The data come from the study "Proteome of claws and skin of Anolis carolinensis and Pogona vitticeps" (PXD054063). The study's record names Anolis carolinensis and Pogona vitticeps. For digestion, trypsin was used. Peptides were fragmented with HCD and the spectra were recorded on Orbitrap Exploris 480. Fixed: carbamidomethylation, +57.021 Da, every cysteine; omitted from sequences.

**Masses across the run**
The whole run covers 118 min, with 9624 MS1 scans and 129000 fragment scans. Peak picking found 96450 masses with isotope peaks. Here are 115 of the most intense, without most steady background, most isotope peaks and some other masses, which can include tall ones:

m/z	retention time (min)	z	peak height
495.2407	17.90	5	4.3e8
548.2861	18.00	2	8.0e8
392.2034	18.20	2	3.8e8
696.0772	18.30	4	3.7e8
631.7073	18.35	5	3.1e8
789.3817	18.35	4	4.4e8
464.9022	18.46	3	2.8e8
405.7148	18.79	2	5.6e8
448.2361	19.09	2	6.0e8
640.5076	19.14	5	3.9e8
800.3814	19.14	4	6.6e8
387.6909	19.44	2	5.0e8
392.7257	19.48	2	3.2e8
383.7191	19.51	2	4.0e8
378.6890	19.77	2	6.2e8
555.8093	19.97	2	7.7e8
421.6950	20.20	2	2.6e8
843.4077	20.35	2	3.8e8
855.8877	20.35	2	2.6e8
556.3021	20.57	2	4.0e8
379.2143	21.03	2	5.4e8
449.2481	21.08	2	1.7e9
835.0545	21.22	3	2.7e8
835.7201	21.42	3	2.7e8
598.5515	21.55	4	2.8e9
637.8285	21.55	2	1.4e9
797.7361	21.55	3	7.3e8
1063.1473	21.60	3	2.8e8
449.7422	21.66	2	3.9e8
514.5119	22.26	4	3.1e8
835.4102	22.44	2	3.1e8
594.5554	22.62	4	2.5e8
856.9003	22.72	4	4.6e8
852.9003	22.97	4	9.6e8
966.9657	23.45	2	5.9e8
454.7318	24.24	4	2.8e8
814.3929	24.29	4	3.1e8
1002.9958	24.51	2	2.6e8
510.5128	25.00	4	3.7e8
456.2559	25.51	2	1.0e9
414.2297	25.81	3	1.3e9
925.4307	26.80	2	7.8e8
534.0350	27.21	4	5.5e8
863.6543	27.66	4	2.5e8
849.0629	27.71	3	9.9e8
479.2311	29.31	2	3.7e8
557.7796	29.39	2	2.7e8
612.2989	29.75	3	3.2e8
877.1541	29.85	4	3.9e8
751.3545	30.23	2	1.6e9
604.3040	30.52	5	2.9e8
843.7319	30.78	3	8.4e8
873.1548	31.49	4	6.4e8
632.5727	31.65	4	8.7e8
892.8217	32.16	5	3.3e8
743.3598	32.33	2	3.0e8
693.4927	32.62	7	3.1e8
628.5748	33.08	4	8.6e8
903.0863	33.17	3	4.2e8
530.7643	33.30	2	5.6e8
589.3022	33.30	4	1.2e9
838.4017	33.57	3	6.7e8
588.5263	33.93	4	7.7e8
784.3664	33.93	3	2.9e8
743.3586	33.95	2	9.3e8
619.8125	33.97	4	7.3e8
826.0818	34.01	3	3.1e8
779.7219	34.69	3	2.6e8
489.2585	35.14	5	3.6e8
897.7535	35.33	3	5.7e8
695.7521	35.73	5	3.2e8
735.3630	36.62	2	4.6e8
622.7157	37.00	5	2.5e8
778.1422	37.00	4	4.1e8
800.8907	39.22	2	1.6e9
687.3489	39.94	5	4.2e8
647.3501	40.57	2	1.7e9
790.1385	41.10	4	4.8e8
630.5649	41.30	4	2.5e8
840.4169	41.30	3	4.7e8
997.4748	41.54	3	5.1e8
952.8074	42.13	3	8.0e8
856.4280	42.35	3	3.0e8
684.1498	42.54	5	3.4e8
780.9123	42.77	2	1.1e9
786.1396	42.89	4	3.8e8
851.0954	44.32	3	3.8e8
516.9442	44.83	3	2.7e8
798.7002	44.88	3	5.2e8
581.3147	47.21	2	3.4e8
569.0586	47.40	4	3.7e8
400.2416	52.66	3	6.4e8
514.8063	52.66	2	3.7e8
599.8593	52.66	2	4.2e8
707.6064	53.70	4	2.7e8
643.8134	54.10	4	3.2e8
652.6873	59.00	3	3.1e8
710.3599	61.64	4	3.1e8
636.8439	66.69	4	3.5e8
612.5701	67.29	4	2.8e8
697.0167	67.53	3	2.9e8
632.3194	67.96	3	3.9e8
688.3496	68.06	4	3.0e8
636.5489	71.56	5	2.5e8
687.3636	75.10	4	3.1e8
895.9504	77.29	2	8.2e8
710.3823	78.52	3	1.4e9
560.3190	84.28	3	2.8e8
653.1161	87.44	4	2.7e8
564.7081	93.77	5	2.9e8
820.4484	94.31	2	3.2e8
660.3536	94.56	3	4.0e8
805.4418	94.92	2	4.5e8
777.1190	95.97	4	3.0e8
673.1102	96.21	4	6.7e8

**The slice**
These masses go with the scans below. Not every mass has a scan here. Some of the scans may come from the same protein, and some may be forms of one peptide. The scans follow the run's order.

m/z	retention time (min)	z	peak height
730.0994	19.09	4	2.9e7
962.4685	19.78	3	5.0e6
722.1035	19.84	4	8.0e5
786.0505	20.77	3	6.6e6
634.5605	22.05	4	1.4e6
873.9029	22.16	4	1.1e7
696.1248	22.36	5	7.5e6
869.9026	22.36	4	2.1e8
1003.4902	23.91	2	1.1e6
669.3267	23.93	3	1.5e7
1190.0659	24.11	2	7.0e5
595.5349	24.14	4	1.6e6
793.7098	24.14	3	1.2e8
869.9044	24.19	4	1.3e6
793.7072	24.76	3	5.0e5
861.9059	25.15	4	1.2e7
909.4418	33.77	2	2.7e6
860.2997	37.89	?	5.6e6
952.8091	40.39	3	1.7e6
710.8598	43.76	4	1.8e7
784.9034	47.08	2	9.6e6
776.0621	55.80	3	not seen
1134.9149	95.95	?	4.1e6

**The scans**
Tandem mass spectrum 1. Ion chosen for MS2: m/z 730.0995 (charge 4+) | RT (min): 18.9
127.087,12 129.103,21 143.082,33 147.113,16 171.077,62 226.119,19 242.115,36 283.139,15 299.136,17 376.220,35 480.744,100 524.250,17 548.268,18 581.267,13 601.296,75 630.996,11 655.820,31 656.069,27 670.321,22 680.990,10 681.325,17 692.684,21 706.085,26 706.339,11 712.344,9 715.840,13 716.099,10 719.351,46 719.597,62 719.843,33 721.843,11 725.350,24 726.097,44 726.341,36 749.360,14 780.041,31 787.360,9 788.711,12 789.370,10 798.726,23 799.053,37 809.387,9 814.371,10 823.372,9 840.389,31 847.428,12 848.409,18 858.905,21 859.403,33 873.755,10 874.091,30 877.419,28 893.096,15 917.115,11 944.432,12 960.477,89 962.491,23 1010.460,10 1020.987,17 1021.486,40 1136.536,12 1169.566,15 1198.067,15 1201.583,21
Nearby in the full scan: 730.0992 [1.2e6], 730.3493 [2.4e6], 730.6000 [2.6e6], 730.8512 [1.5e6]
Fragment matches: y1 = 147.113; y4 = 376.220; y6 = 548.268; y9 = 847.428; y10 = 960.477; y10^2 = 480.744; y13 = 1201.583; y13^2 = 601.296; y18^2 = 823.372; y22^2 = 1020.987; y22^3 = 680.990; y27^3 = 798.726; y29^3 = 873.755; y32^4 = 715.840; b2 = 171.077; b3 = 242.115; b4 = 299.136; b6 = 524.250; b7 = 581.267; b9 = 749.360; b11 = 877.419; b20^2 = 858.905; y1-18 = 129.103; y18-18^2 = 814.371; b11-18 = 859.403; a2 = 143.082; internal-PQ = 226.119; internal-GPQ = 283.139; y22^3 M+1 = 681.325; y27^3 M+1 = 799.053
Peptide: GP[+15.9949]AGPQGPAGAP[+15.9949]GPKGNSGEP[+15.9949]GAP[+15.9949]GNKGDTGAK
Confidence: 35%
From: Collagen alpha-1(I) chain isoform X1 (COL1A1, A0A6J0TM70), if the peptide is right

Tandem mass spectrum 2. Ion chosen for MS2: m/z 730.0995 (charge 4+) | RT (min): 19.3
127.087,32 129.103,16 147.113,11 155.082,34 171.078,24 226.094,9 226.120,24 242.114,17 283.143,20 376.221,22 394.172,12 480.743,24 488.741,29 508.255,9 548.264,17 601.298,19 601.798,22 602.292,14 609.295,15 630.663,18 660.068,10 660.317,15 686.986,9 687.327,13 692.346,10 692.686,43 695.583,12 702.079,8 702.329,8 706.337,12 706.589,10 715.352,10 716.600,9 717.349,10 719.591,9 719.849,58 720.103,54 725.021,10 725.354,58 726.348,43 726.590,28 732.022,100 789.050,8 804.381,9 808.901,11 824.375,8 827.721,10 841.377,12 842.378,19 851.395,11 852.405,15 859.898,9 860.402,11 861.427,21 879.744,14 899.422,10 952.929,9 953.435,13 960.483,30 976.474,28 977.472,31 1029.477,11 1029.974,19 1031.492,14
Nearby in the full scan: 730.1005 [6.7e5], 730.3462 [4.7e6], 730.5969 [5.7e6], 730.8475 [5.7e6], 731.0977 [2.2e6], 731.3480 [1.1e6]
Fragment matches: nothing assigned
Peptide: none found

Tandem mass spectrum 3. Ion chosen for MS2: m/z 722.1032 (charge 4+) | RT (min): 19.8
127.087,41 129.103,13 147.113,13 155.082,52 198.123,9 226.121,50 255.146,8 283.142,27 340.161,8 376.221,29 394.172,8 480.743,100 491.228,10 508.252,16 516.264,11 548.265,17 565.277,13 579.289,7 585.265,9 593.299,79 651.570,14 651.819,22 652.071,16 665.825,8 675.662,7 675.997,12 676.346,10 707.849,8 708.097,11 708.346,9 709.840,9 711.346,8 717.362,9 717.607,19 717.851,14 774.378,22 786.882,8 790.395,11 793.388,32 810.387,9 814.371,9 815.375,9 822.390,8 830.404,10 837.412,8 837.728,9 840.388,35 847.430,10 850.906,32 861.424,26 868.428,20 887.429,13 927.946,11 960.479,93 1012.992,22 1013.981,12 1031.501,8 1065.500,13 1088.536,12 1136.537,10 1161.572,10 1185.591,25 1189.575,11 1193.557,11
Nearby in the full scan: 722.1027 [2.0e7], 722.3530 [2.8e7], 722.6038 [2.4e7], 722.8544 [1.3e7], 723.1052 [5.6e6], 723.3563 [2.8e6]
Fragment matches: y1 = 147.113; y4 = 376.221; y6 = 548.265; y9 = 847.430; y10 = 960.479; y10^2 = 480.743; y11^2 = 516.264; y12 = 1088.536; y13 = 1185.591; y13^2 = 593.299; y18^2 = 815.375; y22^2 = 1012.992; y22^3 = 675.662; y26^3 = 774.378; y27^2 = 1189.575; y27^3 = 793.388; y29^3 = 868.428; y30^3 = 887.429; y30^4 = 665.825; y32^4 = 707.849; b2 = 155.082; b3 = 226.121; b4 = 283.142; b6 = 508.252; b7 = 565.277; b10 = 790.395; b11 = 861.424; b13 = 1031.501; b20^2 = 850.906; b22^2 = 927.946; y1-18 = 129.103; y9-17 = 830.404; b6-17 = 491.228; a2 = 127.087; a3 = 198.123; a4 = 255.146; p-18^4 = 717.607; p-17^4 = 717.851; internal-GPQG = 340.161; internal-P[+15.9949]GNKGD = 585.265; y22^3 M+1 = 675.997; y32^4 M+1 = 708.097; y32^4 M+2 = 708.346
Peptide: GPAGPQGPAGAP[+15.9949]GPKGNSGEPGAP[+15.9949]GNKGDTGAK
Confidence: 60%
From: Collagen alpha-1(I) chain isoform X1 (COL1A1, A0A6J0TM70), if the peptide is right

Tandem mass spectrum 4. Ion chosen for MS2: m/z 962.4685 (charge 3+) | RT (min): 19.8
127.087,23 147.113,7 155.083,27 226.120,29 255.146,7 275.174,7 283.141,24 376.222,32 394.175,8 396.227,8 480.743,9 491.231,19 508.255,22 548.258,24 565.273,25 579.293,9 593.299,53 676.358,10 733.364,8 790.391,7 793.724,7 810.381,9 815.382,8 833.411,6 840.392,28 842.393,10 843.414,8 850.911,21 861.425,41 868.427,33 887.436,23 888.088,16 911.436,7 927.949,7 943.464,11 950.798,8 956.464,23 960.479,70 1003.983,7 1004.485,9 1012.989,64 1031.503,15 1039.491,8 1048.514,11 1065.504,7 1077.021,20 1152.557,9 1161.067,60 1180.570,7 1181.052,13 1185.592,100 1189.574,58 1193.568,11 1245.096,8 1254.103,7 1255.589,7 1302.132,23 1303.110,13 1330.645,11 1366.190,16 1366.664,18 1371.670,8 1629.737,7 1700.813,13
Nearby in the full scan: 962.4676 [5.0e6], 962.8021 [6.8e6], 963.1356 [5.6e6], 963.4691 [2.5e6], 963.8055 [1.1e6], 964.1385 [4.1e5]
Fragment matches: y1 = 147.113; y3 = 275.174; y4 = 376.222; y7 = 676.358; y10 = 960.479; y10^2 = 480.743; y13 = 1185.592; y13^2 = 593.299; y15 = 1371.670; y18 = 1629.737; y18^2 = 815.382; y21^2 = 956.464; y22^2 = 1012.989; y24^2 = 1077.021; y26^2 = 1161.067; y27^2 = 1189.574; y29^2 = 1302.132; y30^2 = 1330.645; y30^3 = 887.436; b2 = 155.083; b3 = 226.120; b4 = 283.141; b6 = 508.255; b7 = 565.273; b9 = 733.364; b10 = 790.391; b11 = 861.425; b13 = 1031.503; b20 = 1700.813; b20^2 = 850.911; b22^2 = 927.949; b29^2 = 1255.589; y10-17 = 943.464; y22-18^2 = 1003.983; y22-17^2 = 1004.485; y26-17^2 = 1152.557; y27-18^2 = 1180.570; y27-17^2 = 1181.052; y28-17^2 = 1245.096; b6-17 = 491.231; b11-18 = 843.414; b20-17^2 = 842.393; b25-18^2 = 1039.491; a2 = 127.087; a4 = 255.146; internal-P[+15.9949]GPK = 396.227
Peptide: GPAGPQGPAGAP[+15.9949]GPKGNSGEPGAP[+15.9949]GNKGDTGAK
Confidence: 75%
From: Collagen alpha-1(I) chain isoform X1 (COL1A1, A0A6J0TM70), if the peptide is right

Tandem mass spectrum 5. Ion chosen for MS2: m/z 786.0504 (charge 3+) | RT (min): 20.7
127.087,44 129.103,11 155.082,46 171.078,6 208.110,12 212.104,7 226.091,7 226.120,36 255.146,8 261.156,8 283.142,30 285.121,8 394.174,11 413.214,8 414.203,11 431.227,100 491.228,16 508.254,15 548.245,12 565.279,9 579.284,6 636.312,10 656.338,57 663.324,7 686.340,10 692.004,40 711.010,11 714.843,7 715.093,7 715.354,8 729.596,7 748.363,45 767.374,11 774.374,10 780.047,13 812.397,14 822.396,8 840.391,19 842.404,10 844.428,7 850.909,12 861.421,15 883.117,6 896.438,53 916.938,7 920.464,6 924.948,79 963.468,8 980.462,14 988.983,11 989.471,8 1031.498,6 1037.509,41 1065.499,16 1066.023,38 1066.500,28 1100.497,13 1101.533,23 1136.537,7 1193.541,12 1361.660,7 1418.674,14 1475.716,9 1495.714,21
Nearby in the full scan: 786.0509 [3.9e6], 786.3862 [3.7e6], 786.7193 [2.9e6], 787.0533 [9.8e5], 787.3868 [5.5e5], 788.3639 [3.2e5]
Fragment matches: y2 = 261.156; y4 = 431.227; y7 = 656.338; y9 = 842.404; y12 = 1100.497; y14^2 = 663.324; y16 = 1495.714; y16^2 = 748.363; y18^2 = 812.397; y20^2 = 896.438; y21^2 = 924.948; y22^2 = 988.983; y23^2 = 1037.509; y24^2 = 1066.023; y24^3 = 711.010; y25^2 = 1101.533; b2 = 155.082; b3 = 226.120; b4 = 283.142; b6 = 508.254; b7 = 565.279; b11 = 861.421; b13 = 1031.498; b20^2 = 850.909; b23^2 = 963.468; y1-18 = 129.103; y4-18 = 413.214; y4-17 = 414.203; y8-18 = 767.374; y22-17^2 = 980.462; b3-18 = 208.110; b6-17 = 491.228; b7-17 = 548.245; b9-18 = 715.354; a2 = 127.087; a4 = 255.146; p-18^3 = 780.047; internal-P[+15.9949]G = 171.078; internal-P[+15.9949]GN = 285.121
Peptide: GPAGPQGPAGAP[+15.9949]GPKGNSGEPGAP[+15.9949]GNK
Confidence: 70%
From: Collagen alpha-1(I) chain isoform X1 (COL1A1, A0A6J0TM70), if the peptide is right

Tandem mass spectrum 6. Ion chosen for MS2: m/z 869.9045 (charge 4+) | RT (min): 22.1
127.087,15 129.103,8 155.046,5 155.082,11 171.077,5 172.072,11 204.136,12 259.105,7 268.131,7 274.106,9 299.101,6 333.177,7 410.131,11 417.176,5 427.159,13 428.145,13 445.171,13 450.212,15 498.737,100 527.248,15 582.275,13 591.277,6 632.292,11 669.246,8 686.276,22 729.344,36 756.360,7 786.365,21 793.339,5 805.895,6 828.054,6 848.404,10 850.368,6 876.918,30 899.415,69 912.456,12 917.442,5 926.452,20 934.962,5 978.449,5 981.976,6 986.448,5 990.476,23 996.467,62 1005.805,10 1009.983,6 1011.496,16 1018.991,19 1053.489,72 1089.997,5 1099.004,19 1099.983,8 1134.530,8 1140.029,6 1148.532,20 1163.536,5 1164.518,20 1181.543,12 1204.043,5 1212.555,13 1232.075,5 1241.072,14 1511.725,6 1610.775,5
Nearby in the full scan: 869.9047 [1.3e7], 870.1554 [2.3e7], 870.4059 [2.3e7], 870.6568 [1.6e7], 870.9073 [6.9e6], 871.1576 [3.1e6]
Fragment matches: y2 = 204.136; y3 = 333.177; y6 = 632.292; y7 = 729.344; y8 = 786.365; y9 = 899.415; y9^2 = 450.212; y10 = 996.467; y10^2 = 498.737; y11 = 1053.489; y11^2 = 527.248; y12 = 1181.543; y12^2 = 591.277; b2 = 172.072; b3 = 259.105; b5 = 445.171; b8 = 686.276; b22^2 = 986.448; b25^2 = 1099.004; b26^2 = 1148.532; b27^2 = 1212.555; b28^2 = 1241.072; b34^3 = 1005.805; y1-18 = 129.103; y10-18 = 978.449; y12-18 = 1163.536; y12-17 = 1164.518; y12-18^2 = 582.275; b2-17 = 155.046; b4-17 = 299.101; b5-18 = 427.159; b5-17 = 428.145; b8-17 = 669.246; b25-18^2 = 1089.997; b26-17^2 = 1140.029; b27-17^2 = 1204.043; b28-18^2 = 1232.075; a5 = 417.176; internal-GP-28 = 127.087; internal-GP = 155.082; internal-P[+15.9949]G = 171.077; internal-GPP[+15.9949] = 268.131; internal-SGE = 274.106
Peptide: GNSGEP[+15.9949]GAP[+15.9949]GNKGDTGAKGETGPAGVQGPP[+15.9949]GPP[+15.9949]GEEGK
Confidence: 35%
From: Collagen alpha-1(I) chain isoform X1 (COL1A1, A0A6J0TM70), if the peptide is right

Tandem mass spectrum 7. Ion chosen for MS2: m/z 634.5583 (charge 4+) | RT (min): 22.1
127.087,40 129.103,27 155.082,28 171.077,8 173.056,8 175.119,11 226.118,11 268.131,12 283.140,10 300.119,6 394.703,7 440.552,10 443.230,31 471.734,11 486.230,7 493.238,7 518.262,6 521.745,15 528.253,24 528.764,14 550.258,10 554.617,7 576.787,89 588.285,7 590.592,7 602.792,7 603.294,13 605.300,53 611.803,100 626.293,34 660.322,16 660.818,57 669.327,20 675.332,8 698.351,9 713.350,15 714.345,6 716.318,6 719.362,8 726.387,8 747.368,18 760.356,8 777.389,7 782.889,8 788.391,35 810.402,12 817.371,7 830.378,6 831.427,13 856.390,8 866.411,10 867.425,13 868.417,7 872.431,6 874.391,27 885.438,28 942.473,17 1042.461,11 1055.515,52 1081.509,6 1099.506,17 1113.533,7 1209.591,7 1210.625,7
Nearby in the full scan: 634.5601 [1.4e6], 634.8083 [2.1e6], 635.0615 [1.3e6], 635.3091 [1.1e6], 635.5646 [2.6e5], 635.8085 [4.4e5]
Fragment matches: y1 = 175.119; y6 = 675.332; y7 = 788.391; y7^2 = 394.703; y8 = 885.438; y8^2 = 443.230; y9 = 942.473; y9^2 = 471.734; y10 = 1055.515; y10^2 = 528.253; y11^2 = 576.787; y12 = 1209.591; y12^2 = 605.300; y13^2 = 669.327; y15^2 = 747.368; y16^2 = 782.889; y17^2 = 831.427; y17^3 = 554.617; b2 = 173.056; b8 = 716.318; b9 = 817.371; b10 = 874.391; b11^2 = 486.230; b12 = 1042.461; b12^2 = 521.745; b13 = 1099.506; b13^2 = 550.258; y8-18 = 867.425; y8-17 = 868.417; y13-18^2 = 660.322; y13-17^2 = 660.818; b10-18 = 856.390; b13-18 = 1081.509; internal-GP-28 = 127.087; internal-GP = 155.082; internal-P[+15.9949]G = 171.077; internal-GPA = 226.118; internal-GPP[+15.9949] = 268.131; internal-QGP = 283.140; internal-P[+15.9949]GE = 300.119
Peptide: GDTGAKGETGPAGVQGPP[+15.9949]GPP[+15.9949]GEEGKR
Confidence: 90%
From: Collagen alpha-1(I) chain isoform X1 (COL1A1, A0A6J0TM70)

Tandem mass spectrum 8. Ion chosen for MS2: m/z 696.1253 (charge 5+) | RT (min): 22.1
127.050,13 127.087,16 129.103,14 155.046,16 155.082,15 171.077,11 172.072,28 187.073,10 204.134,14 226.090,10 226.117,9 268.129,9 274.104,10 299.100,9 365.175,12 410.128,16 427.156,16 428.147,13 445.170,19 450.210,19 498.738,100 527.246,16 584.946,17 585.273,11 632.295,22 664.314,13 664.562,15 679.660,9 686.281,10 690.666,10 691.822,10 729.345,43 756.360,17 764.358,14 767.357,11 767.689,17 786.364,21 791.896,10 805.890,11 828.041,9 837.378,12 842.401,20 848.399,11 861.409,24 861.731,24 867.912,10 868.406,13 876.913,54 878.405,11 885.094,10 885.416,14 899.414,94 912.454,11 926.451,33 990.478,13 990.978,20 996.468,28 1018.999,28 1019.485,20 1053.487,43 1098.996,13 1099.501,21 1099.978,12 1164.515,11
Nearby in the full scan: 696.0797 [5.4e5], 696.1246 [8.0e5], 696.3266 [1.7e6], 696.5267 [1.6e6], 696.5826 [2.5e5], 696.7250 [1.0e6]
Fragment matches: y2 = 204.134; y6 = 632.295; y7 = 729.345; y7^2 = 365.175; y8 = 786.364; y9 = 899.414; y9^2 = 450.210; y10 = 996.468; y10^2 = 498.738; y11 = 1053.487; y11^2 = 527.246; b2 = 172.072; b5 = 445.170; b8 = 686.281; b25^2 = 1098.996; y1-18 = 129.103; y12-17 = 1164.515; b2-17 = 155.046; b4-17 = 299.100; b5-18 = 427.156; b5-17 = 428.147; internal-GP-28 = 127.087; internal-GP = 155.082; internal-P[+15.9949]G = 171.077; internal-GE = 187.073; internal-GPP[+15.9949] = 268.129; internal-SGE = 274.104; b25^2 M+1 = 1099.501
Peptide: GNSGEP[+15.9949]GAP[+15.9949]GNKGDTGAKGETGPAGVQGPP[+15.9949]GPP[+15.9949]GEEGK
Confidence: 35%
From: Collagen alpha-1(I) chain isoform X1 (COL1A1, A0A6J0TM70), if the peptide is right

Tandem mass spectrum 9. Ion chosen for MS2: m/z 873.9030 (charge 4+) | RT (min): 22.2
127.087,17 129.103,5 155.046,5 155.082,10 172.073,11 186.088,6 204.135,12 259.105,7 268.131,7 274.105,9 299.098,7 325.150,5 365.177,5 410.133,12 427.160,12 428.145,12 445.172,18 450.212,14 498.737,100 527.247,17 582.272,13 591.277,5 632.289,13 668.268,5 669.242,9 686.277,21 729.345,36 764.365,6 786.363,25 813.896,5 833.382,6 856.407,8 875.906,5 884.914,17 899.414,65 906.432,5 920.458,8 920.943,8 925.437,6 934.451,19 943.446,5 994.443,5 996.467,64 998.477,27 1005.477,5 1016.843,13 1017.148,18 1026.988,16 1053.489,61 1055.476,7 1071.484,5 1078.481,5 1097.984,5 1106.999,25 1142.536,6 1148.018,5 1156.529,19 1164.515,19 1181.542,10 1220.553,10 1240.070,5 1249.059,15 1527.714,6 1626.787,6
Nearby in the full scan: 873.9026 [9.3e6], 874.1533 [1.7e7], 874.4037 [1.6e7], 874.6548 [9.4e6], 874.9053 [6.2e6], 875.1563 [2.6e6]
Fragment matches: y2 = 204.135; y6 = 632.289; y7 = 729.345; y7^2 = 365.177; y8 = 786.363; y9 = 899.414; y9^2 = 450.212; y10 = 996.467; y10^2 = 498.737; y11 = 1053.489; y11^2 = 527.247; y12 = 1181.542; y12^2 = 591.277; b2 = 172.073; b3 = 259.105; b5 = 445.172; b8 = 686.277; b24^2 = 1078.481; b25^2 = 1106.999; b26^2 = 1156.529; b27^2 = 1220.553; b28^2 = 1249.059; y1-18 = 129.103; y12-17 = 1164.515; y12-18^2 = 582.272; b2-17 = 155.046; b4-17 = 299.098; b5-18 = 427.160; b5-17 = 428.145; b8-18 = 668.268; b8-17 = 669.242; b25-18^2 = 1097.984; b26-17^2 = 1148.018; b28-18^2 = 1240.070; internal-GP-28 = 127.087; internal-GP = 155.082; internal-QG = 186.088; internal-GPP[+15.9949] = 268.131; internal-SGE = 274.105; internal-GPP[+15.9949]G = 325.150
Peptide: GNSGEP[+15.9949]GAP[+15.9949]GNKGDTGAKGETGP[+15.9949]AGVQGPP[+15.9949]GPP[+15.9949]GEEGK
Confidence: 40%
From: Collagen alpha-1(I) chain isoform X1 (COL1A1, A0A6J0TM70), if the peptide is right

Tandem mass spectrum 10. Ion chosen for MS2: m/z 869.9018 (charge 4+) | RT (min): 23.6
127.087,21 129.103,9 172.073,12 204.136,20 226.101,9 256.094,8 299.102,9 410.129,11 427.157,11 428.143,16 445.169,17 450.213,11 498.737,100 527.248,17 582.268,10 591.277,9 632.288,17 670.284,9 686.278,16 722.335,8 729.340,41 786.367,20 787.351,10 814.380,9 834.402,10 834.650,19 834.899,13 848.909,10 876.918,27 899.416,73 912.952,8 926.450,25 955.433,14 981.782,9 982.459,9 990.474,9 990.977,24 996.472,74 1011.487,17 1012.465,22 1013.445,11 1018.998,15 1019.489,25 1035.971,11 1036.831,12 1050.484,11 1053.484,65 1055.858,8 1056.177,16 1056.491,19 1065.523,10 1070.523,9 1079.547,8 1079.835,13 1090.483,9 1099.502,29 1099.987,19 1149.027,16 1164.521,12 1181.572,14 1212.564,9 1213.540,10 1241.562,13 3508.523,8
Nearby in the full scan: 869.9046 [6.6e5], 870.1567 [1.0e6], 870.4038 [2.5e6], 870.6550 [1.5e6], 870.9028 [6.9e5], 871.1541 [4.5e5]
Fragment matches: y2 = 204.136; y6 = 632.288; y7 = 729.340; y8 = 786.367; y9 = 899.416; y9^2 = 450.213; y10 = 996.472; y10^2 = 498.737; y11 = 1053.484; y11^2 = 527.248; y12^2 = 591.277; y33^3 = 1011.487; b2 = 172.073; b5 = 445.169; b8 = 686.278; b18^2 = 814.380; b27^2 = 1212.564; y1-18 = 129.103; y12-17 = 1164.521; y12-18^2 = 582.268; b4-17 = 299.102; b5-18 = 427.157; b5-17 = 428.143; b25-17^2 = 1090.483
Peptide: GNSGEP[+15.9949]GAP[+15.9949]GNKGDTGAKGETGPAGVQGPP[+15.9949]GPP[+15.9949]GEEGK
Confidence: 35%
From: Collagen alpha-1(I) chain isoform X1 (COL1A1, A0A6J0TM70), if the peptide is right

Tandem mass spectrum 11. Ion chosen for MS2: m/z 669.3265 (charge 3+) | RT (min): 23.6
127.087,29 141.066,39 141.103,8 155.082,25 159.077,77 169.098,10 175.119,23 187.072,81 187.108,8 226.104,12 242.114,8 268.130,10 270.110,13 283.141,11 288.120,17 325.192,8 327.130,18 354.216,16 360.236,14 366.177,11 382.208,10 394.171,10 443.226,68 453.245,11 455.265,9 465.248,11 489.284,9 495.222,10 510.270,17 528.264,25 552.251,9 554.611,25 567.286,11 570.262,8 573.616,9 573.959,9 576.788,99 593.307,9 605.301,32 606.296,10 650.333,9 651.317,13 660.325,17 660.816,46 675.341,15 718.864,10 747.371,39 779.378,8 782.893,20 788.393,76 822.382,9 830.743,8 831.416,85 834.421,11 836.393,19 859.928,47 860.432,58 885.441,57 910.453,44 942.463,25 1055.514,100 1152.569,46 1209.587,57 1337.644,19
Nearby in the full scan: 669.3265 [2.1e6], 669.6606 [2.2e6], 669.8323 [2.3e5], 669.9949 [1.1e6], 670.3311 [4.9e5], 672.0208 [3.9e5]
Relative to scan 7, the neutral mass is about 529.25 Da lighter. Recurring here: that scan's y10, y10^2, y11^2, y12, y12^2, y15^2, y16^2 and y17^2. Moved by the same mass: scan 7's b8 to 187.072 (b2 here), b9 to 288.120 (b3 here).
Fragment matches: y1 = 175.119; y3 = 360.236; y4 = 489.284; y6 = 675.341; y7 = 788.393; y8 = 885.441; y8^2 = 443.226; y9 = 942.463; y10 = 1055.514; y10^2 = 528.264; y11 = 1152.569; y11^2 = 576.788; y12 = 1209.587; y12^2 = 605.301; y13 = 1337.644; y14^2 = 718.864; y15^2 = 747.371; y16^2 = 782.893; y17^2 = 831.416; y18^2 = 859.928; y19^2 = 910.453; b2 = 187.072; b3 = 288.120; y13-18^2 = 660.325; y13-17^2 = 660.816; b3-18 = 270.110; b4-18 = 327.130; b6-18 = 495.222; b8-18 = 651.317; b9-18 = 779.378; b10-18 = 836.393; a2 = 159.077; internal-GP-28 = 127.087; internal-PA-28 = 141.103; internal-GP = 155.082; internal-PA = 169.098; internal-GPP[+15.9949] = 268.130; internal-QGP = 283.141; internal-VQGP = 382.208; internal-PAGVQ = 453.245; internal-PAGVQG = 510.270; y18^2 M+1 = 860.432
Peptide: GETGPAGVQGPP[+15.9949]GPP[+15.9949]GEEGKR
Confidence: 90%
From: Collagen alpha-1(I) chain isoform X1 (COL1A1, A0A6J0TM70)

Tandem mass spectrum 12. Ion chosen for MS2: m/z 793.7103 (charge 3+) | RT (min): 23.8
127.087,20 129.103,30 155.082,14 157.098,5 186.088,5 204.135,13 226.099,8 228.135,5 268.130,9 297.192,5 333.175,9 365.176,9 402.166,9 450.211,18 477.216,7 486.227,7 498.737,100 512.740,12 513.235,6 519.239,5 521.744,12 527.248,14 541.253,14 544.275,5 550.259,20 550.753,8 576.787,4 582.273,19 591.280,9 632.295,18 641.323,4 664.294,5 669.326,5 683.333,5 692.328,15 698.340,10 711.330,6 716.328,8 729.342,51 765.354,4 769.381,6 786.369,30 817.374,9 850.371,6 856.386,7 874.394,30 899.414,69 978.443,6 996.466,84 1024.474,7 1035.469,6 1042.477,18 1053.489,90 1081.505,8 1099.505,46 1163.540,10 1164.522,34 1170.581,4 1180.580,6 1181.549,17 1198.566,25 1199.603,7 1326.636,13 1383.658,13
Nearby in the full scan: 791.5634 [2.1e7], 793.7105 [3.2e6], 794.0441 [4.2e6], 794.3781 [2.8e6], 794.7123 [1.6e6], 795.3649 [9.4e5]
Compared with scan 7, the neutral mass is about 156.10 Da lighter. The peaks in common include that scan's b8, b9, b10, b11^2, b12, b12^2, b13 and b13^2. Moved by the same mass, divided by the ion's charge: scan 7's y6 to 519.239 (y5 here), y7 to 632.295 (y6 here), y8 to 729.342 (y7 here), y8^2 to 365.176 (y7^2 here), y9 to 786.369 (y8 here).
Fragment matches: y2 = 204.135; y3 = 333.175; y5 = 519.239; y6 = 632.295; y7 = 729.342; y7^2 = 365.176; y8 = 786.369; y9 = 899.414; y9^2 = 450.211; y10 = 996.466; y10^2 = 498.737; y11 = 1053.489; y11^2 = 527.248; y12 = 1181.549; y12^2 = 591.280; y14^2 = 669.326; b5 = 402.166; b8 = 716.328; b9 = 817.374; b10 = 874.394; b11^2 = 486.227; b12 = 1042.477; b12^2 = 521.744; b13 = 1099.505; b13^2 = 550.259; b14 = 1198.566; b15 = 1326.636; b16 = 1383.658; b16^2 = 692.328; y1-18 = 129.103; y7-18 = 711.330; y10-18 = 978.443; y11-18 = 1035.469; y12-18 = 1163.540; y12-17 = 1164.522; y12-18^2 = 582.273; b6-17 = 513.235; b10-18 = 856.386; b11-18^2 = 477.216; b12-18 = 1024.474; b12-18^2 = 512.740; b13-18 = 1081.505; b13-18^2 = 541.253; b14-18 = 1180.580; b16-18^2 = 683.333; a14 = 1170.581; internal-GP-28 = 127.087; internal-GP = 155.082; internal-GV = 157.098; internal-QG = 186.088; internal-VQ = 228.135; internal-GPP[+15.9949] = 268.130
Peptide: GDTGAKGETGPAGVQGPP[+15.9949]GPP[+15.9949]GEEGK
Confidence: 75%
From: Collagen alpha-1(I) chain isoform X1 (COL1A1, A0A6J0TM70), if the peptide is right

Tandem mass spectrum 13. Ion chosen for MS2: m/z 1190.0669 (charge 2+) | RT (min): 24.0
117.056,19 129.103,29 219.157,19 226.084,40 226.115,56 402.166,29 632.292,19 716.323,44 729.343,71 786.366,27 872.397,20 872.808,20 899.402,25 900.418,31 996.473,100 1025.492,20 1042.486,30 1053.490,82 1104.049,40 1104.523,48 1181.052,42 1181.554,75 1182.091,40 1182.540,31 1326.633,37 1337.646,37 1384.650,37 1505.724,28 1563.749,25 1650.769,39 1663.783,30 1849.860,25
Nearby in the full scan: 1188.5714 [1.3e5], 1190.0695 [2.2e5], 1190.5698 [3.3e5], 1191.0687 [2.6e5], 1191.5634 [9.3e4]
Relative to scan 7, this peptide measures about 156.08 Da lighter. Shared peaks include scan 7's b8. Moved by the same mass: scan 7's y7 to 632.292 (y6 here), y8 to 729.343 (y7 here), y12 to 1053.490 (y11 here).
Fragment matches: y6 = 632.292; y7 = 729.343; y8 = 786.366; y9 = 899.402; y10 = 996.473; y11 = 1053.490; y12 = 1181.554; y14 = 1337.646; y16 = 1505.724; y18 = 1663.783; y20 = 1849.860; y24^2 = 1104.049; b5 = 402.166; b8 = 716.323; b12 = 1042.486; b15 = 1326.633; b19 = 1650.769; y1-18 = 129.103; p-18^2 = 1181.052
Peptide: GDTGAKGETGPAGVQGPP[+15.9949]GPP[+15.9949]GEEGK
Confidence: 75%
From: Collagen alpha-1(I) chain isoform X1 (COL1A1, A0A6J0TM70), if the peptide is right

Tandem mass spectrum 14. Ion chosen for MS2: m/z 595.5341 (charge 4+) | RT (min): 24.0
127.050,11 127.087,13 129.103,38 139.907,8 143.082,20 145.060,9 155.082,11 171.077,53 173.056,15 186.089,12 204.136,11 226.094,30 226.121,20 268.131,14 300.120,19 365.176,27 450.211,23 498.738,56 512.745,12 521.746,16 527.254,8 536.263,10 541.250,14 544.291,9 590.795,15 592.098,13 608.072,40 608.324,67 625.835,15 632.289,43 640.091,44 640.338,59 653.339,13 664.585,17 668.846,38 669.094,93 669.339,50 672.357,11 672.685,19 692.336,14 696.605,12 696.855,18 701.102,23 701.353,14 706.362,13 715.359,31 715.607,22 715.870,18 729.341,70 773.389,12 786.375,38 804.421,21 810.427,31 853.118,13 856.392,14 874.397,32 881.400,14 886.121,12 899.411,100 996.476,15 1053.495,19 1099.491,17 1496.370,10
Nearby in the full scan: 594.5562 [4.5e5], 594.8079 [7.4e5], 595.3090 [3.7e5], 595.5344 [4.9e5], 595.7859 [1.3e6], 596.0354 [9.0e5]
Fragment matches: y2 = 204.136; y6 = 632.289; y7 = 729.341; y7^2 = 365.176; y8 = 786.375; y9 = 899.411; y9^2 = 450.211; y10 = 996.476; y10^2 = 498.738; y11 = 1053.495; y11^2 = 527.254; b2 = 173.056; b10 = 874.397; b12^2 = 521.746; b13 = 1099.491; b16^2 = 692.336; y1-18 = 129.103; y9-18 = 881.400; b10-18 = 856.392; b12-18^2 = 512.745; b13-18^2 = 541.250; b14-18^2 = 590.795; a2 = 145.060; internal-GPA = 226.121; internal-GPP[+15.9949] = 268.131; internal-P[+15.9949]GE = 300.120
Peptide: GDTGAKGETGPAGVQGPP[+15.9949]GPP[+15.9949]GEEGK
Confidence: 40%
From: Collagen alpha-1(I) chain isoform X1 (COL1A1, A0A6J0TM70), if the peptide is right

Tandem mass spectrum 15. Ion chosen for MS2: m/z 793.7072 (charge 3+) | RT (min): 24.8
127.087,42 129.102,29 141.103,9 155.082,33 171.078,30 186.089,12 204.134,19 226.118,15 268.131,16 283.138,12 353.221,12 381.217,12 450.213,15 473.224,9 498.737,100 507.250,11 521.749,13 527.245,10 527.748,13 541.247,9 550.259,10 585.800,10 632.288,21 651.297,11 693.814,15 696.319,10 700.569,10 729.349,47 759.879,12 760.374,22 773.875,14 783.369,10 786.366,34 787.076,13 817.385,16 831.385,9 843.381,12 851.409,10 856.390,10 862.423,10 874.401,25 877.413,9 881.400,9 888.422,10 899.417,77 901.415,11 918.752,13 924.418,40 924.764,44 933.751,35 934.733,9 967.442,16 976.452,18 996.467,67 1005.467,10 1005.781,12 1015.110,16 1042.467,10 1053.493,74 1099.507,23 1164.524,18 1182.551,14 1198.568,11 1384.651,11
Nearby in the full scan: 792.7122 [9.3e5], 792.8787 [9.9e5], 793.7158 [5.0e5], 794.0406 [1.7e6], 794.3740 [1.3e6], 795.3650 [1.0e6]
Fragment matches: y2 = 204.134; y6 = 632.288; y7 = 729.349; y8 = 786.366; y9 = 899.417; y9^2 = 450.213; y10 = 996.467; y10^2 = 498.737; y11 = 1053.493; y11^2 = 527.245; b9 = 817.385; b10 = 874.401; b12 = 1042.467; b12^2 = 521.749; b13 = 1099.507; b13^2 = 550.259; b14 = 1198.568; y1-18 = 129.102; y9-18 = 881.400; y12-17 = 1164.524; y15-17^2 = 696.319; y19-17^2 = 888.422; b10-18 = 856.390; b13-18^2 = 541.247; internal-GP-28 = 127.087; internal-GP = 155.082; internal-P[+15.9949]G = 171.078; internal-QG = 186.089; internal-GPA = 226.118; internal-GPP[+15.9949] = 268.131; y11^2 M+1 = 527.748
Peptide: GDTGAKGETGPAGVQGPP[+15.9949]GPP[+15.9949]GEEGK
Confidence: 40%
From: Collagen alpha-1(I) chain isoform X1 (COL1A1, A0A6J0TM70), if the peptide is right

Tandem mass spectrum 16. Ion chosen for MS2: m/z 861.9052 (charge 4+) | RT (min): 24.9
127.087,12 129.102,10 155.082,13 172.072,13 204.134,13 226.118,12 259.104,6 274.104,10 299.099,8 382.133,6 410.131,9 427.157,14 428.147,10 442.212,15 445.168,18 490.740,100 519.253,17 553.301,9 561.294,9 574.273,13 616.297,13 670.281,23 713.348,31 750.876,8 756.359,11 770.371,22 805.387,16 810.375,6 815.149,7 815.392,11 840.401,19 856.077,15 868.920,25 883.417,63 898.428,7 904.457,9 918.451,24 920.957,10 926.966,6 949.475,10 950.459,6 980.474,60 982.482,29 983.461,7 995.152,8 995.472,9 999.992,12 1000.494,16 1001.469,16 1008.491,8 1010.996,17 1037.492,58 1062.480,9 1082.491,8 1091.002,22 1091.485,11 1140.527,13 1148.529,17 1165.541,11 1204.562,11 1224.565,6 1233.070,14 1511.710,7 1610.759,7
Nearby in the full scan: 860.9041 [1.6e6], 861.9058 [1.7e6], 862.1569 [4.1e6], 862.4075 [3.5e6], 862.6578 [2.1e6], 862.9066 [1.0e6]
Fragment matches: y2 = 204.134; y6 = 616.297; y7 = 713.348; y8 = 770.371; y9 = 883.417; y9^2 = 442.212; y10 = 980.474; y10^2 = 490.740; y11 = 1037.492; y11^2 = 519.253; y12 = 1165.541; b2 = 172.072; b3 = 259.104; b5 = 445.168; b8 = 670.281; b12 = 1082.491; b24^2 = 1062.480; b25^2 = 1091.002; b26^2 = 1140.527; b27^2 = 1204.562; b28^2 = 1233.070; y1-18 = 129.102; y12-17 = 1148.529; y12-18^2 = 574.273; y18-18^2 = 815.392; y22-17^2 = 1008.491; b4-17 = 299.099; b5-18 = 427.157; b5-17 = 428.147; b28-17^2 = 1224.565; internal-PG-28 = 127.087; internal-PG = 155.082; internal-PGA = 226.118; internal-SGE = 274.104
Peptide: GNSGEPGAP[+15.9949]GNKGDTGAKGETGPAGVQGPP[+15.9949]GPPGEEGK
Confidence: 35%
From: Collagen alpha-1(I) chain isoform X1 (COL1A1, A0A6J0TM70), if the peptide is right

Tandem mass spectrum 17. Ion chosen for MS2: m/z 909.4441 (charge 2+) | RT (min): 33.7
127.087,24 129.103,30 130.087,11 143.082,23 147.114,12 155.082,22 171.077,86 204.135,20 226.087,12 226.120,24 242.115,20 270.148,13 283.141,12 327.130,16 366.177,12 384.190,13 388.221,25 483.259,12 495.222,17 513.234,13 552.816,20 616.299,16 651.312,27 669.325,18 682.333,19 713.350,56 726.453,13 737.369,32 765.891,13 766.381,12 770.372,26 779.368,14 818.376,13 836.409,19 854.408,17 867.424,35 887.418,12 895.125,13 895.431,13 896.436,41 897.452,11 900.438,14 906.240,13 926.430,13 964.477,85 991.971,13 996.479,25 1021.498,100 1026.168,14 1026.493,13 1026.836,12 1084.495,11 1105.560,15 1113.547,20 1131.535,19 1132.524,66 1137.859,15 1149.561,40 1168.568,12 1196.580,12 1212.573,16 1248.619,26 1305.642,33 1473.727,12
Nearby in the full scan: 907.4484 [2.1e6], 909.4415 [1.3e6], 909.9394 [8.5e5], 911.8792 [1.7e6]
Compared with scan 11, the neutral mass is about 188.08 Da lighter. Moved by the same mass, divided by the ion's charge: that scan's y10 to 867.424 (y9 here), y11 to 964.477 (y10 here), y12 to 1021.498 (y11 here), y13 to 1149.561 (y12 here), y17^2 to 737.369 (y16^2 here).
Fragment matches: y1 = 147.114; y2 = 204.135; y6 = 616.299; y7 = 713.350; y8 = 770.372; y9 = 867.424; y10 = 964.477; y11 = 1021.498; y12 = 1149.561; y13 = 1248.619; y14 = 1305.642; y16 = 1473.727; y16^2 = 737.369; y17^2 = 765.891; b6 = 513.234; b8 = 669.325; b10 = 854.408; y1-18 = 129.103; y1-17 = 130.087; y12-18 = 1131.535; y12-17 = 1132.524; b4-18 = 327.130; b6-18 = 495.222; b8-18 = 651.312; b9-18 = 779.368; p-18^2 = 900.438; internal-GP-28 = 127.087; internal-GP = 155.082; internal-GPA = 226.120; internal-QGP = 283.141
Peptide: GETGPAGVQGPPGPPGEEGK
Confidence: 99%
From: Collagen alpha-1(I) chain isoform X1 (COL1A1, A0A6J0TM70)

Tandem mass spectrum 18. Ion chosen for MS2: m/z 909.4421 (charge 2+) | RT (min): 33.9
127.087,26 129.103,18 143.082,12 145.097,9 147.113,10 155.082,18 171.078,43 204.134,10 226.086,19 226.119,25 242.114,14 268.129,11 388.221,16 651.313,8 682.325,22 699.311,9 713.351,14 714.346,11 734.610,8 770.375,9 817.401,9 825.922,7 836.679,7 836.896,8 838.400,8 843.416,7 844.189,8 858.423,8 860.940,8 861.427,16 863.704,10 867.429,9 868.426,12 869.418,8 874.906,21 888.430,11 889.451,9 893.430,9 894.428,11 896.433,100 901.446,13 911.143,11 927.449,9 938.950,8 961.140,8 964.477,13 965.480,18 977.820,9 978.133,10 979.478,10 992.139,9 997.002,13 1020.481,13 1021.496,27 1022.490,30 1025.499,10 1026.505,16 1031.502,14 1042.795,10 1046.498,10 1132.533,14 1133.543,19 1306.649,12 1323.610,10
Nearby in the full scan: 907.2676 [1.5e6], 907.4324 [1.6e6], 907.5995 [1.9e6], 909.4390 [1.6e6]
The same precursor as scan 17 and at about the same time. The peaks in common include scan 17's y1, y2, y7, y8, y9, y10 and y11.
Fragment matches: y1 = 147.113; y2 = 204.134; y7 = 713.351; y8 = 770.375; y9 = 867.429; y10 = 964.477; y11 = 1021.496; y1-18 = 129.103; y12-17 = 1132.533; b8-18 = 651.313; y12-17 M+1 = 1133.543
Peptide: GETGPAGVQGPPGPPGEEGK
Confidence: 90%
From: Collagen alpha-1(I) chain isoform X1 (COL1A1, A0A6J0TM70)

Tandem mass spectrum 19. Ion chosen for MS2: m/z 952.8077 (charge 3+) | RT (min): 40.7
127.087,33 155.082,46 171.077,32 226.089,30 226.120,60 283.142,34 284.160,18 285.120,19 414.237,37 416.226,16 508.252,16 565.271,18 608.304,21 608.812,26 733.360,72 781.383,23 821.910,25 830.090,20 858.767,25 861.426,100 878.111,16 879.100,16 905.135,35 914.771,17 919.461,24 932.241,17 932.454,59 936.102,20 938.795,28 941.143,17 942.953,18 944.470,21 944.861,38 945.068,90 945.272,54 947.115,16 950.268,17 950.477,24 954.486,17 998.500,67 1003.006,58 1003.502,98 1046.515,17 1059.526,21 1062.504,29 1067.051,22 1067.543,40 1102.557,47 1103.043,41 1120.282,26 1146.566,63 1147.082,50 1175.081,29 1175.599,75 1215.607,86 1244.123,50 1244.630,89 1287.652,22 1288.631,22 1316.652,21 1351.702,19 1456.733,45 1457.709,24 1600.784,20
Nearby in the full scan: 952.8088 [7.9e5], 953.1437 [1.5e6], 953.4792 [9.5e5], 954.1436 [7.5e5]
Fragment matches: y10 = 944.470; b2 = 155.082; b3 = 226.120; b4 = 283.142; b6 = 508.252; b7 = 565.271; b9 = 733.360; b11 = 861.426; y11-17 = 998.500; a2 = 127.087
Peptide: GPAGPQGPAGAPGPKGNSGEPGAPGNKGDTGAK at M+3
Confidence: 85%
From: Collagen alpha-1(I) chain isoform X1 (COL1A1, A0A6J0TM70)

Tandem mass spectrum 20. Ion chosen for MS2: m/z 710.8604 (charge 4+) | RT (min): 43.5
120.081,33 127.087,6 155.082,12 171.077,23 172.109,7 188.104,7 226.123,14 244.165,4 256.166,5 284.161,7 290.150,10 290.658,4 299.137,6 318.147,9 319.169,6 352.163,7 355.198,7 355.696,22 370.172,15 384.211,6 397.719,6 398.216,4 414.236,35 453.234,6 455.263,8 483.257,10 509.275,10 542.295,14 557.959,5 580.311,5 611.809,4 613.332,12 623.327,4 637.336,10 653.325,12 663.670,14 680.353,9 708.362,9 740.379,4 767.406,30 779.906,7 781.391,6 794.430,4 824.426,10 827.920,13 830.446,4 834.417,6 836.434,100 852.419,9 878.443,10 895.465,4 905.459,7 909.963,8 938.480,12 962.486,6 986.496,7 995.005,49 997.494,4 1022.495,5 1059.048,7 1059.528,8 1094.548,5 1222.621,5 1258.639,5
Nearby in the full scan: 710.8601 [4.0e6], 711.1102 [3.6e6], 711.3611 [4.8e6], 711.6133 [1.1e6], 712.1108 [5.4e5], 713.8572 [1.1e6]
Fragment matches: y2 = 244.165; y4 = 414.236; y6 = 542.295; y7 = 613.332; y8^2 = 355.696; y9 = 767.406; y9^2 = 384.211; y10 = 895.465; y18^2 = 779.906; y19^2 = 836.434; y19^3 = 557.959; y20^2 = 909.963; y21^2 = 938.480; y22^2 = 995.005; y22^3 = 663.670; y24^2 = 1059.048; y25^2 = 1094.548; y28^3 = 824.426; b4 = 299.137; b5 = 370.172; b8 = 653.325; b10 = 781.391; b11 = 852.419; b13 = 1022.495; y3-17 = 284.161; y10-17 = 878.443; y19-17^2 = 827.920; y22-17^2 = 986.496; b5-18 = 352.163; b11-18 = 834.417; internal-PG-28 = 127.087; internal-PG = 155.082; internal-P[+15.9949]G = 171.077; internal-P[+15.9949]GF = 318.147; internal-AP[+15.9949]GI = 355.198; internal-P[+15.9949]GAR = 398.216; internal-P[+15.9949]GIAGA = 483.257; internal-PGAP[+15.9949]GI = 509.275; immonium F = 120.081
Peptide: GSPGAP[+15.9949]GIAGAP[+15.9949]GFP[+15.9949]GARGPAGPQGPAGAP[+15.9949]GPK
Confidence: 70%
From: Collagen alpha-1(I) chain isoform X1 (COL1A1, A0A6J0TM70), if the peptide is right

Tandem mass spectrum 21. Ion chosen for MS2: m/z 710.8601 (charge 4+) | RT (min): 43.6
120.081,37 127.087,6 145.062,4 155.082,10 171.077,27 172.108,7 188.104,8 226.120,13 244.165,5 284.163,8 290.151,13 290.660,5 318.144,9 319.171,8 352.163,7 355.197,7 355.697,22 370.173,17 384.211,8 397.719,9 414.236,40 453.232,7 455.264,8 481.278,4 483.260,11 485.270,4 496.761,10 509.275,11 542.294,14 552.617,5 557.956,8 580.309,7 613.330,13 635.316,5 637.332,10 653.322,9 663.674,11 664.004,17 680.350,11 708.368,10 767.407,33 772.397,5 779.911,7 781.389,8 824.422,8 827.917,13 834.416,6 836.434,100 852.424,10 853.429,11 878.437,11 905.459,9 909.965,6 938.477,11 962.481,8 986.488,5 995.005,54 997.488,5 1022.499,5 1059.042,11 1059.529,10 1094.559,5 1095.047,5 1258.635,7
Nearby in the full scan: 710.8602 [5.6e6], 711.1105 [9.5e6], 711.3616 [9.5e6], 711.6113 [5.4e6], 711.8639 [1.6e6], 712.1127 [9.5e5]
Fragment matches: y2 = 244.165; y4 = 414.236; y5 = 485.270; y6 = 542.294; y7 = 613.330; y8^2 = 355.697; y9 = 767.407; y9^2 = 384.211; y11^2 = 496.761; y18^2 = 779.911; y19^2 = 836.434; y19^3 = 557.956; y20^2 = 909.965; y21^2 = 938.477; y22^2 = 995.005; y22^3 = 663.674; y24^2 = 1059.042; y25^2 = 1094.559; y28^3 = 824.422; b2 = 145.062; b5 = 370.173; b8 = 653.322; b10 = 781.389; b11 = 852.424; b13 = 1022.499; y3-17 = 284.163; y10-17 = 878.437; y19-17^2 = 827.917; y22-17^2 = 986.488; b5-18 = 352.163; b8-18 = 635.316; b11-18 = 834.416; internal-PG-28 = 127.087; internal-PG = 155.082; internal-P[+15.9949]G = 171.077; internal-PQ = 226.120; internal-P[+15.9949]GF = 318.144; internal-AP[+15.9949]GI = 355.197; internal-P[+15.9949]GIAGA = 483.260; internal-PGAP[+15.9949]GI = 509.275; immonium F = 120.081; y22^3 M+1 = 664.004
Peptide: GSPGAP[+15.9949]GIAGAP[+15.9949]GFP[+15.9949]GARGPAGPQGPAGAP[+15.9949]GPK
Confidence: 70%
From: Collagen alpha-1(I) chain isoform X1 (COL1A1, A0A6J0TM70), if the peptide is right

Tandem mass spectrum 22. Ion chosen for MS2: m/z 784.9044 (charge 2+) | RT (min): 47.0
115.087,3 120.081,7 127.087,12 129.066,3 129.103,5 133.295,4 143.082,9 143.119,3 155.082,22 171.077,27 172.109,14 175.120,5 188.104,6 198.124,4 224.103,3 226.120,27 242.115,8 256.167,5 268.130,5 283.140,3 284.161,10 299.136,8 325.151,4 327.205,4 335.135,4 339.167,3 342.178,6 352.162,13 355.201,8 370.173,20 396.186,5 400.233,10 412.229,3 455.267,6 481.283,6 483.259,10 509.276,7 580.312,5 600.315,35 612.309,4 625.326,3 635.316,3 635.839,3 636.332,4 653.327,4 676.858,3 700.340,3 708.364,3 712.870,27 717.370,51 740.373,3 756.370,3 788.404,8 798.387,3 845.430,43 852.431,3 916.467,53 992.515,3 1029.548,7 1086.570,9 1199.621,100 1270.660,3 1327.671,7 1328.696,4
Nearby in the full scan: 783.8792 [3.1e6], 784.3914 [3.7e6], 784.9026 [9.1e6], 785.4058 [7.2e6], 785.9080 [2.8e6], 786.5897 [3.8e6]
Fragment matches: y1 = 175.120; y4 = 400.233; y7 = 717.370; y8 = 788.404; y9 = 845.430; y10 = 916.467; y11 = 1029.548; y12 = 1086.570; y13 = 1199.621; y13^2 = 600.315; y14 = 1270.660; y14^2 = 635.839; y15 = 1327.671; y16^2 = 712.870; b3 = 242.115; b4 = 299.136; b5 = 370.173; b8 = 653.327; b11 = 852.431; y7-17 = 700.340; b3-18 = 224.103; b5-18 = 352.162; b8-18 = 635.316; a5 = 342.178; internal-PG-28 = 127.087; internal-GA = 129.066; internal-P[+15.9949]G-28 = 143.082; internal-PG = 155.082; internal-P[+15.9949]G = 171.077; internal-PGA = 226.120; internal-P[+15.9949]GI = 284.161; internal-PGAP[+15.9949] = 339.167; internal-AP[+15.9949]GI = 355.201; internal-PGAP[+15.9949]G = 396.186; internal-P[+15.9949]GIAGA = 483.259; internal-PGAP[+15.9949]GI = 509.276; immonium F = 120.081
Peptide: GSPGAP[+15.9949]GIAGAP[+15.9949]GFPGAR
Confidence: 40%
From: Collagen alpha-1(I) chain isoform X1 (COL1A1, A0A6J0TM70), if the peptide is right

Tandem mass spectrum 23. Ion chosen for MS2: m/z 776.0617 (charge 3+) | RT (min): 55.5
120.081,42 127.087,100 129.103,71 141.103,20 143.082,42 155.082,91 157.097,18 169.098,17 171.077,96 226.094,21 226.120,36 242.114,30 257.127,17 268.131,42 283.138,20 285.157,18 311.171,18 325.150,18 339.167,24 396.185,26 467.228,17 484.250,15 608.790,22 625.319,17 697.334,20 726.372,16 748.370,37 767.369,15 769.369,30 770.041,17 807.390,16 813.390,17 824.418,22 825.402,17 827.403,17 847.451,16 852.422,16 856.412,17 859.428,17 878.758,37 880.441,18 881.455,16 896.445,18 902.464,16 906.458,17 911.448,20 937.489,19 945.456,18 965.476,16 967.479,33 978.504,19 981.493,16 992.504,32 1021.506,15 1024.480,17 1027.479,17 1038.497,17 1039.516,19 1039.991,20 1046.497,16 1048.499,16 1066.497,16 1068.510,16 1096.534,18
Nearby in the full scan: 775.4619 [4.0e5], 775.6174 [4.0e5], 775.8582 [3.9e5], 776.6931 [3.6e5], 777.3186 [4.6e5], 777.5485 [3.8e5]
Fragment matches: y8 = 769.369; y11 = 1027.479; y20^2 = 880.441; y23^2 = 1021.506; b2 = 155.082; b3 = 226.120; b4 = 283.138; y1-18 = 129.103; y12-18 = 1066.497; b22-17^2 = 911.448; a2 = 127.087; internal-PKGNS = 484.250
Peptide: GPAGPQGPAGAPGPKGNSGEPGAPGNK at M+2
Confidence: 45%
From: Collagen alpha-1(I) chain isoform X1 (COL1A1, A0A6J0TM70), if the peptide is right

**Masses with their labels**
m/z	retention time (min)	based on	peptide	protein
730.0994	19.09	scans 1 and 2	GP[+15.9949]AGPQGPAGAP[+15.9949]GPKGNSGEP[+15.9949]GAP[+15.9949]GNKGDTGAK (only a guess)	COL1A1, if the peptide is right
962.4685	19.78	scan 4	GPAGPQGPAGAP[+15.9949]GPKGNSGEPGAP[+15.9949]GNKGDTGAK (uncertain)	COL1A1, if the peptide is right
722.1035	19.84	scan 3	GPAGPQGPAGAP[+15.9949]GPKGNSGEPGAP[+15.9949]GNKGDTGAK (uncertain)	COL1A1, if the peptide is right
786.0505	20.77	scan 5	GPAGPQGPAGAP[+15.9949]GPKGNSGEPGAP[+15.9949]GNK (uncertain)	COL1A1, if the peptide is right
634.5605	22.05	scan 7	GDTGAKGETGPAGVQGPP[+15.9949]GPP[+15.9949]GEEGKR	COL1A1
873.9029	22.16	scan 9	GNSGEP[+15.9949]GAP[+15.9949]GNKGDTGAKGETGP[+15.9949]AGVQGPP[+15.9949]GPP[+15.9949]GEEGK (only a guess)	COL1A1, if the peptide is right
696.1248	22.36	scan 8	GNSGEP[+15.9949]GAP[+15.9949]GNKGDTGAKGETGPAGVQGPP[+15.9949]GPP[+15.9949]GEEGK (only a guess)	COL1A1, if the peptide is right
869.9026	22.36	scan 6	GNSGEP[+15.9949]GAP[+15.9949]GNKGDTGAKGETGPAGVQGPP[+15.9949]GPP[+15.9949]GEEGK (only a guess)	COL1A1, if the peptide is right
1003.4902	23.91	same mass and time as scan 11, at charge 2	GETGPAGVQGPP[+15.9949]GPP[+15.9949]GEEGKR	COL1A1
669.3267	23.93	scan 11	GETGPAGVQGPP[+15.9949]GPP[+15.9949]GEEGKR	COL1A1
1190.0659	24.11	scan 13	GDTGAKGETGPAGVQGPP[+15.9949]GPP[+15.9949]GEEGK (uncertain)	COL1A1, if the peptide is right
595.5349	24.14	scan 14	GDTGAKGETGPAGVQGPP[+15.9949]GPP[+15.9949]GEEGK (only a guess)	COL1A1, if the peptide is right
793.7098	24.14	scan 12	GDTGAKGETGPAGVQGPP[+15.9949]GPP[+15.9949]GEEGK (uncertain)	COL1A1, if the peptide is right
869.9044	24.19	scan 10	GNSGEP[+15.9949]GAP[+15.9949]GNKGDTGAKGETGPAGVQGPP[+15.9949]GPP[+15.9949]GEEGK (only a guess)	COL1A1, if the peptide is right
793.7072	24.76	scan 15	GDTGAKGETGPAGVQGPP[+15.9949]GPP[+15.9949]GEEGK (only a guess)	COL1A1, if the peptide is right
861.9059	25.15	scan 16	GNSGEPGAP[+15.9949]GNKGDTGAKGETGPAGVQGPP[+15.9949]GPPGEEGK (only a guess)	COL1A1, if the peptide is right
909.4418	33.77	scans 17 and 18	GETGPAGVQGPPGPPGEEGK	COL1A1
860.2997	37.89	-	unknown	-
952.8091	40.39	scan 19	GPAGPQGPAGAPGPKGNSGEPGAPGNKGDTGAK at M+3	COL1A1
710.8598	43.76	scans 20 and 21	GSPGAP[+15.9949]GIAGAP[+15.9949]GFP[+15.9949]GARGPAGPQGPAGAP[+15.9949]GPK (uncertain)	COL1A1, if the peptide is right
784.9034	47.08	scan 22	GSPGAP[+15.9949]GIAGAP[+15.9949]GFPGAR (only a guess)	COL1A1, if the peptide is right
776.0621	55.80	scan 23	GPAGPQGPAGAPGPKGNSGEPGAPGNK at M+2 (only a guess)	COL1A1, if the peptide is right
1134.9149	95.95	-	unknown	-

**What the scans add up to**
- Scans 7, 11, 17, 18 and 19: 4 peptides of Collagen alpha-1(I) chain isoform X1 (COL1A1, A0A6J0TM70). These scans cover residues 406-459 of its 1453 residues. Scans 1, 3, 4, 5, 6, 8, 9, 10, 12, 13, 14, 15, 16, 20, 21, 22 and 23 may belong here too.